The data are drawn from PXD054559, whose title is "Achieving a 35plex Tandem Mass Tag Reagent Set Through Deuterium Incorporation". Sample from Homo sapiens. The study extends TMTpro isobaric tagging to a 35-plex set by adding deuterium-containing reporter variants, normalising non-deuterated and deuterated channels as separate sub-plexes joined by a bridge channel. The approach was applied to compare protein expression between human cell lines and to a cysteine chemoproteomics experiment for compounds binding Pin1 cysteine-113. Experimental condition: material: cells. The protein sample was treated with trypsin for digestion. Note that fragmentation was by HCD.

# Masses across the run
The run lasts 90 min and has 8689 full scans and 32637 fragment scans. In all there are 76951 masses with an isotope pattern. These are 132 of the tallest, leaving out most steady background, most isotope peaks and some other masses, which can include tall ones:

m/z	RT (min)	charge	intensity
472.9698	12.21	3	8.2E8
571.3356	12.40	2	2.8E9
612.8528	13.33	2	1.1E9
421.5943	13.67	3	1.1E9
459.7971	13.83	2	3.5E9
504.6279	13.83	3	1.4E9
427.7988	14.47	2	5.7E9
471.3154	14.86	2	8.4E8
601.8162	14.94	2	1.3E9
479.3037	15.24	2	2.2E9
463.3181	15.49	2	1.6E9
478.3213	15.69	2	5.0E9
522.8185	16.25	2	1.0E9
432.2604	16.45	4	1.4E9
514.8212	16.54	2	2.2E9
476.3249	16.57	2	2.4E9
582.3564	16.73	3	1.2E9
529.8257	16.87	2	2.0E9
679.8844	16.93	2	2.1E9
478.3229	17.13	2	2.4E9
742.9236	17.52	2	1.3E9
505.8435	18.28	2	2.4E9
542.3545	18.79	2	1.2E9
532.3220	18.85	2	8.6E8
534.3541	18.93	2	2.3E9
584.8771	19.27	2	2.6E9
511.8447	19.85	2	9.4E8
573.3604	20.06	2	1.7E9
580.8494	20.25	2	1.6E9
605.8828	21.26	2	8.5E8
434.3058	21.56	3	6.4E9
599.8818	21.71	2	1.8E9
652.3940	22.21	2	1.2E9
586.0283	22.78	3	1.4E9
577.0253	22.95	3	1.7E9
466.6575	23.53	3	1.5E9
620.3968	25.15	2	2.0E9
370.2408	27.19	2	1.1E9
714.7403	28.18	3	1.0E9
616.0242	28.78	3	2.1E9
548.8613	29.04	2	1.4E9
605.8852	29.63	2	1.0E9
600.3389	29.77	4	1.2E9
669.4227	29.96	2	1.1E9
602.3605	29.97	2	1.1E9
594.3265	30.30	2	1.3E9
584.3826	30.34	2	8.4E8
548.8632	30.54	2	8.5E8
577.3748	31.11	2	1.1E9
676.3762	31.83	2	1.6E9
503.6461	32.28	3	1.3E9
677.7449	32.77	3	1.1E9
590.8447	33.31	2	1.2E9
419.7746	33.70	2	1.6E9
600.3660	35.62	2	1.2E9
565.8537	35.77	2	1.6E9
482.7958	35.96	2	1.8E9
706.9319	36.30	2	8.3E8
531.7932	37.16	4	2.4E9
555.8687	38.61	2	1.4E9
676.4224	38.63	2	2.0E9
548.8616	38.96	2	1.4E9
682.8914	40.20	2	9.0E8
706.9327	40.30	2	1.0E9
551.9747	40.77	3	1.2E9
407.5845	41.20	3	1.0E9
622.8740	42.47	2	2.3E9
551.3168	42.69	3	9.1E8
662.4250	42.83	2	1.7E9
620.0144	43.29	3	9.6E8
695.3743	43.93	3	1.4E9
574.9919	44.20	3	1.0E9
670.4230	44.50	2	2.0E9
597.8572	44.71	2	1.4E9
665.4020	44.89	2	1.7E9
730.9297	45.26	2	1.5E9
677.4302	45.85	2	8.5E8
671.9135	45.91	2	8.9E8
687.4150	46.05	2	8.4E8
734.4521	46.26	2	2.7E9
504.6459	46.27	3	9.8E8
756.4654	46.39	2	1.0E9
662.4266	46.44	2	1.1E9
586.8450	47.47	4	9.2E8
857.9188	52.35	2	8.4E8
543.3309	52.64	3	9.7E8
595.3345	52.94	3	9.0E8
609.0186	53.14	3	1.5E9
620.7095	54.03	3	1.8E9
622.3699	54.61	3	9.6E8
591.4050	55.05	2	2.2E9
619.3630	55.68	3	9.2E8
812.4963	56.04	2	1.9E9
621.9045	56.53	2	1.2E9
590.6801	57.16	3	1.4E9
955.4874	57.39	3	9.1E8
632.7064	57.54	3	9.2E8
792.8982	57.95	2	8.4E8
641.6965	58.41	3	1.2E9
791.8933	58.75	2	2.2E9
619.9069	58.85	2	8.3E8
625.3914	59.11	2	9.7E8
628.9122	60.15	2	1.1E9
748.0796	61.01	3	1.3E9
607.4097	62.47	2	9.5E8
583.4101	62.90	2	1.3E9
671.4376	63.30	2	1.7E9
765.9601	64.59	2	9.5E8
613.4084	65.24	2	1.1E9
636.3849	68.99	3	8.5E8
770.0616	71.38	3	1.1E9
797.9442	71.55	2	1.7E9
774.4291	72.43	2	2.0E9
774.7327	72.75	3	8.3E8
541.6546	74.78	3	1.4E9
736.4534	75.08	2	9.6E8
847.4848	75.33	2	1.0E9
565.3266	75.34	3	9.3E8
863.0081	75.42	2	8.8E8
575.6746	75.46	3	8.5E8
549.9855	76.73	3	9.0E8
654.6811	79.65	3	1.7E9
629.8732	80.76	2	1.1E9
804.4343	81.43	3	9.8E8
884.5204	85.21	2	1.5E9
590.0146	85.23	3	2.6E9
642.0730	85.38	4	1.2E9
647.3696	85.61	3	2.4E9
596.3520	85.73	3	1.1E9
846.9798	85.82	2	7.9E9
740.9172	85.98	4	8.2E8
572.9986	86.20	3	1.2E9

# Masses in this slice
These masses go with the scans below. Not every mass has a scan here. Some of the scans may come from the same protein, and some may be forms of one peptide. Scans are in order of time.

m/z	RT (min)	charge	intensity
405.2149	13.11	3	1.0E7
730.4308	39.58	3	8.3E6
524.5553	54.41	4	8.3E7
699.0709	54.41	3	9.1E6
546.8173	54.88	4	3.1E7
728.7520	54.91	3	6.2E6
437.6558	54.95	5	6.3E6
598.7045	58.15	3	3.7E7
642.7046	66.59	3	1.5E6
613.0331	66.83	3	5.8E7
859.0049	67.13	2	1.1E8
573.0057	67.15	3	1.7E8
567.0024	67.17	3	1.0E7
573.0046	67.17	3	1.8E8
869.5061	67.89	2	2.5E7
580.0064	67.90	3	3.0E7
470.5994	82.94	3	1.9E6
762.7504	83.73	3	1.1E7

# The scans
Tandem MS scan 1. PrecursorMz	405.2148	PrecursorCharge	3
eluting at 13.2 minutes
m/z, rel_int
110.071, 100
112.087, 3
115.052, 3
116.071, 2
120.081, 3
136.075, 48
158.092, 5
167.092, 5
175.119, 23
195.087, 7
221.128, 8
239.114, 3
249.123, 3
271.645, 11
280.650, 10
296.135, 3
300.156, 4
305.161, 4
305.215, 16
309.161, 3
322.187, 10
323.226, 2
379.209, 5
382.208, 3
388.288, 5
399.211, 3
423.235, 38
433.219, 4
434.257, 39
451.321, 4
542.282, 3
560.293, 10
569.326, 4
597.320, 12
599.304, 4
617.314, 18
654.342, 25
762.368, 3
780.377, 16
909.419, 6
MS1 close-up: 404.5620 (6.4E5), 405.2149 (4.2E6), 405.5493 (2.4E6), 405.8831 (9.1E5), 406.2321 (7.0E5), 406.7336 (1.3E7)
Fragment assignments: 175.119 = y1+ +R, 322.187 = y2+ +F, 423.235 = y3+ +T, 560.293 = y4+ +H, 280.650 = y4++, 617.314 = y5+ +G, 309.161 = y5++, 780.377 = y6+ +Y, 434.257 = b1+ +[+304.2071]-E, 597.320 = b2+ +Y, 654.342 = b3+ +G, 158.092 = y1-NH3+, 305.161 = y2-NH3+, 542.282 = y4-H2O+, 271.645 = y4-H2O++, 599.304 = y5-H2O+, 300.156 = y5-H2O++, 762.368 = y6-H2O+, 569.326 = a2+, 399.211 = prec-H2O+++, 167.092 = int GH-CO, 195.087 = int GH, 221.128 = int TF-CO, 239.114 = int HT, 249.123 = int TF, 296.135 = int GHT, 110.071 = immonium H, 112.087 = immonium R-NH3, 120.081 = immonium F, 136.075 = immonium Y, 305.215 = whole tag
Match: [+304.2071]-EYGHTFR (confidence 99%)
Source protein: Small ribosomal subunit protein mS39 (PTCD3, Q96EY7)

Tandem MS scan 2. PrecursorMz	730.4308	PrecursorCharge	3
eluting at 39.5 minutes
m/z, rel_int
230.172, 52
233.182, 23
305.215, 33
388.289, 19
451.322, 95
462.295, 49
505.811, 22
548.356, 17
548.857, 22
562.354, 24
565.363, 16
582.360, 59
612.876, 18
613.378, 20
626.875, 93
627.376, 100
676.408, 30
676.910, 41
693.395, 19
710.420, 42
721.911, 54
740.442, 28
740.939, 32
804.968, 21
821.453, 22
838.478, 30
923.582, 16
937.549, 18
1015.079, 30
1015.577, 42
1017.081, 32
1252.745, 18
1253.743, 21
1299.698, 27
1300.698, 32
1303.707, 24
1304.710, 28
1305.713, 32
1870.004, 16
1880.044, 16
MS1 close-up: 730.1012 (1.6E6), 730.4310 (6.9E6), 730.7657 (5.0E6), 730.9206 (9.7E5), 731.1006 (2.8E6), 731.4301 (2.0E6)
Fragment assignments: 451.322 = y1+ +K[+304.2071], 582.360 = y2+ +M, 710.420 = y3+ +Q, 838.478 = y4+ +Q, 937.549 = y5+ +V, 923.582 = b3+ +[+304.2071]-K[+304.2071]AD, 462.295 = b3++, 505.811 = b4++ +S, 562.354 = b5++ +L, 1252.745 = b6+ +E, 626.875 = b6++, 676.408 = b7++ +V, 740.442 = b8++ +Q, 693.395 = y3-NH3+, 821.453 = y4-NH3+, 305.215 = whole tag, 627.376 = b6++ iso1, 676.910 = b7++ iso1, 740.939 = b8++ iso1, 1253.743 = b6+ iso1
Match: [+304.2071]-K[+304.2071]ADSLEVQQMK[+304.2071] (confidence 99%)
Source protein: Merlin (NF2, P35240)

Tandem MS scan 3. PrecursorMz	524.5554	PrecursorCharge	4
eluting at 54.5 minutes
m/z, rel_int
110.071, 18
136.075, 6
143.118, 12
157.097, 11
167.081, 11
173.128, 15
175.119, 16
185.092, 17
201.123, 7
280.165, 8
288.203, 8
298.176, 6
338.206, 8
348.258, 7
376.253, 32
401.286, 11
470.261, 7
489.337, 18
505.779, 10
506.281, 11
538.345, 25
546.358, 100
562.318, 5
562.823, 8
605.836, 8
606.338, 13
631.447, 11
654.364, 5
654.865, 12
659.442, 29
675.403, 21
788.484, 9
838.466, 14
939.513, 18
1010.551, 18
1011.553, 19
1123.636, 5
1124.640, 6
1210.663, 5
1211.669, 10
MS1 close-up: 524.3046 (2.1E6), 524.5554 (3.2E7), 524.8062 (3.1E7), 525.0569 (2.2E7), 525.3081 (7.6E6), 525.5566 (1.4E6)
Fragment assignments: 175.119 = y1+ +R, 288.203 = y2+ +I, 401.286 = y3+ +I, 538.345 = y4+ +H, 675.403 = y5+ +H, 338.206 = y5++, 838.466 = y6+ +Y, 939.513 = y7+ +T, 470.261 = y7++, 1010.551 = y8+ +A, 505.779 = y8++, 1123.636 = y9+ +L, 562.318 = y9++, 1210.663 = y10+ +S, 605.836 = y10++, 654.364 = y11++ +P, 376.253 = b1+ +[+304.2071]-A, 489.337 = b2+ +I, 546.358 = b3+ +G, 659.442 = b4+ +I, 788.484 = b5+ +E, 348.258 = a1+, 631.447 = a4+, 157.097 = int PS-CO, 167.081 = int PS-H2O, 173.128 = int SL-CO, 185.092 = int PS, 201.123 = int SL, 280.165 = int PSL-H2O, 298.176 = int PSL, 110.071 = immonium H, 136.075 = immonium Y, 506.281 = y8++ iso1, 1011.553 = y8+ iso1, 1124.640 = y9+ iso1
Match: [+304.2071]-AIGIEPSLATYHHIIR (confidence 99%)
Source protein: Small ribosomal subunit protein mS39 (PTCD3, Q96EY7)

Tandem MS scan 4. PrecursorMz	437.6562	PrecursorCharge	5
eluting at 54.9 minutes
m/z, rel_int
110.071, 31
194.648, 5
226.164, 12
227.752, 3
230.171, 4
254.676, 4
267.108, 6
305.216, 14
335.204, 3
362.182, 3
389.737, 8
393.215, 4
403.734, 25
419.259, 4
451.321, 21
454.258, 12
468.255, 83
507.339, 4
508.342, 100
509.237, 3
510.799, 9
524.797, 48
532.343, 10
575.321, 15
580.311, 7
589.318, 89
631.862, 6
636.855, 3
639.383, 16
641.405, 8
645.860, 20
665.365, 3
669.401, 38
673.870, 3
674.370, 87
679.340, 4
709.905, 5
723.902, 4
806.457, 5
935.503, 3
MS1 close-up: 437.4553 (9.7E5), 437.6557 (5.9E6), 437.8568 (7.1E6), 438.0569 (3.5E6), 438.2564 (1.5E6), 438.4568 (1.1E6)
Fragment assignments: 451.321 = y1+ +K[+304.2071], 226.164 = y1++, 508.342 = y2+ +G, 254.676 = y2++, 639.383 = y3+ +M, 419.259 = b1+ +[+304.2071]-N, 532.343 = b2+ +L, 669.401 = b3+ +H, 335.204 = b3++, 806.457 = b4+ +H, 403.734 = b4++, 935.503 = b5+ +E, 468.255 = b5++, 524.797 = b6++ +L, 589.318 = b7++ +E, 393.215 = b7+++, 645.860 = b8++ +L, 674.370 = b9++ +G, 723.902 = b10++ +V, 580.311 = b7-H2O++, 636.855 = b8-H2O++, 665.365 = b9-H2O++, 641.405 = a3+, 267.108 = int HE, 509.237 = int HELE, 110.071 = immonium H, 305.216 = whole tag
Match: [+304.2071]-NLHHELELGVVMGK[+304.2071] (confidence 99%)
Source protein: Oxaloacetate tautomerase FAHD1, mitochondrial (FAHD1, Q6P587)

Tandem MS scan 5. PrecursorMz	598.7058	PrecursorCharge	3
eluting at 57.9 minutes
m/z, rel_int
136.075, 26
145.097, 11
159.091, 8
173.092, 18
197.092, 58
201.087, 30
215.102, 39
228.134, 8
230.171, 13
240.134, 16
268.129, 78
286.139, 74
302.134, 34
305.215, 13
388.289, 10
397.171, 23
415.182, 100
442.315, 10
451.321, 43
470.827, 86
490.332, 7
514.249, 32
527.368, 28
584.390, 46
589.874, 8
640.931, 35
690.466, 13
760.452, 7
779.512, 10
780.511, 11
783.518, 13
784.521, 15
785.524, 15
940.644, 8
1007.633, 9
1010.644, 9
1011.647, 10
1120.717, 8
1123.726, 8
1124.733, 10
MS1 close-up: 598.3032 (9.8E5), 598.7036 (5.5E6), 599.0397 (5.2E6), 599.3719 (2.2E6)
Fragment assignments: 451.321 = y1+ +K[+304.2071], 442.315 = y2++ +K[+304.2071], 940.644 = y3+ +G, 470.827 = y3++, 527.368 = y4++ +I, 584.390 = y5++ +N, 640.931 = y6++ +L, 690.466 = y7++ +V, 215.102 = b2+ +[+42.0106]-AT, 286.139 = b3+ +A, 415.182 = b4+ +E, 514.249 = b5+ +V, 197.092 = b2-H2O+, 268.129 = b3-H2O+, 397.171 = b4-H2O+, 145.097 = int TA-CO, 173.092 = int TA, 201.087 = int AE, 228.134 = int LN, 302.134 = int TAE, 490.332 = int GK[+304.2071], 305.215 = whole tag
Match: [+42.0106]-ATAEVLNIGK[+304.2071]K[+304.2071] (confidence 99%)
Source protein: Bifunctional phosphoribosylaminoimidazole carboxylase/phosphoribosylaminoimidazole succinocarboxamide synthetase (PAICS, P22234)

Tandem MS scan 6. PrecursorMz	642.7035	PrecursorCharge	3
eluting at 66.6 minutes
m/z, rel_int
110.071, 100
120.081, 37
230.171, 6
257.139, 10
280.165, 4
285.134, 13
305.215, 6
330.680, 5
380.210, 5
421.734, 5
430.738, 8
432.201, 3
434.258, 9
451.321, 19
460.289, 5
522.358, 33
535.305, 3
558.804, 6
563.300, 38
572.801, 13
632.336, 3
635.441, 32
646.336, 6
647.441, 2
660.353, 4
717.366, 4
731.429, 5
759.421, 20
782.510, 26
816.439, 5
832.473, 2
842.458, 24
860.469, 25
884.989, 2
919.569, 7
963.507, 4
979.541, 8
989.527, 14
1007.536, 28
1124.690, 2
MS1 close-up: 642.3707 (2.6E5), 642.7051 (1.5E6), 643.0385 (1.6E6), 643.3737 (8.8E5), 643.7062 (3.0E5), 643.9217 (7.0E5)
Fragment assignments: 451.321 = y1+ +K[+304.2071], 522.358 = y2+ +A, 635.441 = y3+ +L, 782.510 = y4+ +F, 919.569 = y5+ +H, 460.289 = y5++, 434.258 = b1+ +[+304.2071]-E, 563.300 = b2+ +E, 660.353 = b3+ +P, 759.421 = b4+ +V, 860.469 = b5+ +T, 1007.536 = b6+ +F, 572.801 = b7++ +H, 646.336 = b8++ +F, 842.458 = b5-H2O+, 989.527 = b6-H2O+, 535.305 = a2+, 731.429 = a4+, 832.473 = a5+, 979.541 = a6+, 257.139 = int FH-CO, 285.134 = int FH, 432.201 = int FHF, 110.071 = immonium H, 120.081 = immonium F, 305.215 = whole tag
Match: [+304.2071]-EEPVTFHFLAK[+304.2071] (confidence 99%)
Source protein: Merlin (NF2, P35240)

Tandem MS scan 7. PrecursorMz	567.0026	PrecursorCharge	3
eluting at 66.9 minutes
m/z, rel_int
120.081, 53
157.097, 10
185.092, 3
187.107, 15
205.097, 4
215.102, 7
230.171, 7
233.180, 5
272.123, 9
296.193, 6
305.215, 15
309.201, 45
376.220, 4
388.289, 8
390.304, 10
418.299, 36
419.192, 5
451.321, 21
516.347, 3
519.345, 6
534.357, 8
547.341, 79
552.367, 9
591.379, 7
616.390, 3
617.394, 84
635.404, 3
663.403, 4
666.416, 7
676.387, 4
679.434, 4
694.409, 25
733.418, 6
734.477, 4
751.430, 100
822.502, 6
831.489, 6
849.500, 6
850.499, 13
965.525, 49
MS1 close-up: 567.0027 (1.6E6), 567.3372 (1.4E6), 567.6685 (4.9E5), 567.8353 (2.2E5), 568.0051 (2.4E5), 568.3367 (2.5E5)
Fragment assignments: 451.321 = y1+ +K[+304.2071], 534.357 = y2+ +T[-18.0106], 635.404 = y3+ +T, 734.477 = y4+ +V, 849.500 = y5+ +D, 418.299 = b1+ +[+304.2071]-I, 547.341 = b2+ +E, 694.409 = b3+ +F, 751.430 = b4+ +G, 850.499 = b5+ +V, 965.525 = b6+ +D, 516.347 = y2-H2O+, 617.394 = y3-H2O+, 309.201 = y3-H2O++, 831.489 = y5-H2O+, 733.418 = b4-H2O+, 390.304 = a1+, 519.345 = a2+, 666.416 = a3+, 822.502 = a5+, 157.097 = int GV, 185.092 = int TT[-18.0106], 187.107 = int VD-CO, 205.097 = int FG, 215.102 = int VD, 272.123 = int GVD, 419.192 = int FGVD, 120.081 = immonium F, 305.215 = whole tag
Match: [+304.2071]-IEFGVDVTT[-18.0106]K[+304.2071] (confidence 45%); or [+304.2071]-IEFGVDVT[-18.0106]TK[+304.2071] (confidence 45%)
Too few site-determining ions to place the modification firmly.
Source protein: Bifunctional phosphoribosylaminoimidazole carboxylase/phosphoribosylaminoimidazole succinocarboxamide synthetase (PAICS, P22234)

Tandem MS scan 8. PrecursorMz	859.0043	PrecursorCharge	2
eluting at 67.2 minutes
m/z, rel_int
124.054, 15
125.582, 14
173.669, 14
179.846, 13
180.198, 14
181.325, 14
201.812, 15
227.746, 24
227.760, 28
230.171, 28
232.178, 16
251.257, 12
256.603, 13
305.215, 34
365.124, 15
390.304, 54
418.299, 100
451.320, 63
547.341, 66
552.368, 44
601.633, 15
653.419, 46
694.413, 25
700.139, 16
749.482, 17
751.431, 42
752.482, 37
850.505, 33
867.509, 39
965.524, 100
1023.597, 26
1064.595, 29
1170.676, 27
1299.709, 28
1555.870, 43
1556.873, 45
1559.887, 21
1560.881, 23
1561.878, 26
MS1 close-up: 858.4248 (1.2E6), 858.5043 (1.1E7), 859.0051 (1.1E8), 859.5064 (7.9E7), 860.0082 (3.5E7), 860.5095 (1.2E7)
Fragment assignments: 451.320 = y1+ +K[+304.2071], 552.368 = y2+ +T, 653.419 = y3+ +T, 752.482 = y4+ +V, 867.509 = y5+ +D, 1023.597 = y7+ +GV, 1170.676 = y8+ +F, 1299.709 = y9+ +E, 418.299 = b1+ +[+304.2071]-I, 547.341 = b2+ +E, 694.413 = b3+ +F, 751.431 = b4+ +G, 850.505 = b5+ +V, 965.524 = b6+ +D, 1064.595 = b7+ +V, 390.304 = a1+, 305.215 = whole tag
Match: [+304.2071]-IEFGVDVTTK[+304.2071] (confidence 99%)
Source protein: Bifunctional phosphoribosylaminoimidazole carboxylase/phosphoribosylaminoimidazole succinocarboxamide synthetase (PAICS, P22234)

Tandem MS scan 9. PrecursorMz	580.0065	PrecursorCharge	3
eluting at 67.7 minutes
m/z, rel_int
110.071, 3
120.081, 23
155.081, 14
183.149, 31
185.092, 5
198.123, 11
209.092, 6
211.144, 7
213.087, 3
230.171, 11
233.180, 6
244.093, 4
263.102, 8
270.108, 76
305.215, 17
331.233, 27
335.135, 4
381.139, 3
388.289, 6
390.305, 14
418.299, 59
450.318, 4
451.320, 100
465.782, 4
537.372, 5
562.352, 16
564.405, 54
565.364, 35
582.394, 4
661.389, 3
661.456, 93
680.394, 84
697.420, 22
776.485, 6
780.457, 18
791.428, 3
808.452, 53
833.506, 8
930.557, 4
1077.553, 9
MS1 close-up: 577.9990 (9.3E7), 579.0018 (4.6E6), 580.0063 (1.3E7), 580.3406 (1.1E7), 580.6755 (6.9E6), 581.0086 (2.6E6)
Fragment assignments: 451.320 = y1+ +K[+304.2071], 564.405 = y2+ +L, 661.456 = y3+ +P, 331.233 = y3++, 776.485 = y4+ +D, 833.506 = y5+ +G, 930.557 = y6+ +P, 465.782 = y6++, 418.299 = b1+ +[+304.2071]-L, 565.364 = b2+ +F, 680.394 = b3+ +D, 808.452 = b4+ +Q, 1077.553 = b7+ +PGD, 791.428 = b4-NH3+, 390.305 = a1+, 537.372 = a2+, 780.457 = a4+, 155.081 = int PG, 183.149 = int PL-CO, 185.092 = int DP-CO, 211.144 = int PL, 213.087 = int DP, 244.093 = int DQ, 263.102 = int FD, 270.108 = int PGD, 120.081 = immonium F, 305.215 = whole tag
Match: [+304.2071]-LFDQPGDPLK[+304.2071] (confidence 99%)
Source protein: Small ribosomal subunit protein mS39 (PTCD3, Q96EY7)

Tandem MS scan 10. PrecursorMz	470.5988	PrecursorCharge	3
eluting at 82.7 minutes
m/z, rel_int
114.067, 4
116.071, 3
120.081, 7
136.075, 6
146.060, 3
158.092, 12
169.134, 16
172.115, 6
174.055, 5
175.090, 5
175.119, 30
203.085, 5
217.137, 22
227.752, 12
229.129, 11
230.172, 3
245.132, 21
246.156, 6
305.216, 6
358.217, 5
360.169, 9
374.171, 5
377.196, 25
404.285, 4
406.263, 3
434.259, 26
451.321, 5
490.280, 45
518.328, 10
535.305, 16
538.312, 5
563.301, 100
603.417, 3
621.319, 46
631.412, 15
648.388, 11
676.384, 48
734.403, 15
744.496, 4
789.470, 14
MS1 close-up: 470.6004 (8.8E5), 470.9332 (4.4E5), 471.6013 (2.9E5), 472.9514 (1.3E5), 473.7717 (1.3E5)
Fragment assignments: 175.119 = y1+ +R, 246.156 = y2+ +A, 377.196 = y3+ +M, 490.280 = y4+ +L, 621.319 = y5+ +M, 734.403 = y6+ +L, 434.259 = b1+ +[+304.2071]-E, 563.301 = b2+ +E, 676.384 = b3+ +I, 789.470 = b4+ +L, 158.092 = y1-NH3+, 229.129 = y2-NH3+, 360.169 = y3-NH3+, 406.263 = a1+, 535.305 = a2+, 648.388 = a3+, 175.090 = int MA-CO, 203.085 = int MA, 217.137 = int LM-CO, 245.132 = int LM, 358.217 = int ILM, 305.216 = whole tag
Match: [+304.2071]-EEILMLMAR (confidence 99%)
Source protein: Small ribosomal subunit protein mS39 (PTCD3, Q96EY7)

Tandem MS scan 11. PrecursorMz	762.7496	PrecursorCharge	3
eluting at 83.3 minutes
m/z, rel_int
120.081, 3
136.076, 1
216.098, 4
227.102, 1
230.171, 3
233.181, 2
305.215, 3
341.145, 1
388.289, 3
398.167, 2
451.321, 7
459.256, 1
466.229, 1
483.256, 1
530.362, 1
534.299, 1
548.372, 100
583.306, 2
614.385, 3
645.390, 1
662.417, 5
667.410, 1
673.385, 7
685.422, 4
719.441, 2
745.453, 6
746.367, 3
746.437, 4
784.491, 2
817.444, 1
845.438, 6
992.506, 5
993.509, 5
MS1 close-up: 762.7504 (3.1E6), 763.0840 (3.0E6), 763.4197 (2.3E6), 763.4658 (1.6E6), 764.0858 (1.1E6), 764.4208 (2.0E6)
Fragment assignments: 451.321 = y1+ +K[+304.2071], 614.385 = y2+ +Y, 685.422 = y3+ +A, 784.491 = y4+ +V, 583.306 = b2+ +[+304.2071]-YD, 746.367 = b3+ +Y, 845.438 = b4+ +V, 992.506 = b5+ +F, 667.410 = y3-H2O+, 817.444 = a4+, 120.081 = immonium F, 136.076 = immonium Y, 305.215 = whole tag, 993.509 = b5+ iso1
Match: [+304.2071]-YDYVFPENGLVAYK[+304.2071] (confidence 99%)
Source protein: Phosphomannomutase 2 (PMM2, O15305)

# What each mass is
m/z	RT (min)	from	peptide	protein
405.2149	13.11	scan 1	[+304.2071]-EYGHTFR	PTCD3
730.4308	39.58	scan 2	[+304.2071]-K[+304.2071]ADSLEVQQMK[+304.2071]	NF2
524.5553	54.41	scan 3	[+304.2071]-AIGIEPSLATYHHIIR	PTCD3
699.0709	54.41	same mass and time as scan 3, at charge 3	[+304.2071]-AIGIEPSLATYHHIIR	PTCD3
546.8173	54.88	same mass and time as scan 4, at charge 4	[+304.2071]-NLHHELELGVVMGK[+304.2071]	FAHD1
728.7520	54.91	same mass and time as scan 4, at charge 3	[+304.2071]-NLHHELELGVVMGK[+304.2071]	FAHD1
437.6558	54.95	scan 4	[+304.2071]-NLHHELELGVVMGK[+304.2071]	FAHD1
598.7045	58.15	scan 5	[+42.0106]-ATAEVLNIGK[+304.2071]K[+304.2071]	PAICS
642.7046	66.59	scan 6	[+304.2071]-EEPVTFHFLAK[+304.2071]	NF2
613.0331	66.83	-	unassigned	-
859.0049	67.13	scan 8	[+304.2071]-IEFGVDVTTK[+304.2071]	PAICS
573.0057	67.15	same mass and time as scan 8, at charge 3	[+304.2071]-IEFGVDVTTK[+304.2071]	PAICS
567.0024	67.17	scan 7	[+304.2071]-IEFGVDVTT[-18.0106]K[+304.2071] (site uncertain)	PAICS
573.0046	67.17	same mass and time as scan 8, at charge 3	[+304.2071]-IEFGVDVTTK[+304.2071]	PAICS
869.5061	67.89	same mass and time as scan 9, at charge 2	[+304.2071]-LFDQPGDPLK[+304.2071]	PTCD3
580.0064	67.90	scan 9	[+304.2071]-LFDQPGDPLK[+304.2071]	PTCD3
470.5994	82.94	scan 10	[+304.2071]-EEILMLMAR	PTCD3
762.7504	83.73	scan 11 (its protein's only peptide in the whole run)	[+304.2071]-YDYVFPENGLVAYK[+304.2071]	PMM2 (rests on one peptide)

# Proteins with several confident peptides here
- Scans 1, 3, 9 and 10: 4 peptides of Small ribosomal subunit protein mS39 (PTCD3, Q96EY7). These scans cover residues 362-387, 518-524 and 529-537 of its 689 residues.
- Scans 2 and 6: 2 peptides of Merlin (NF2, P35240). These scans cover residues 89-99 and 312-322 of its 595 residues.
- Scans 5, 7 and 8: 2 peptides of Bifunctional phosphoribosylaminoimidazole carboxylase/phosphoribosylaminoimidazole succinocarboxamide synthetase (PAICS, P22234). These scans cover residues 2-12 and 192-201 of its 425 residues.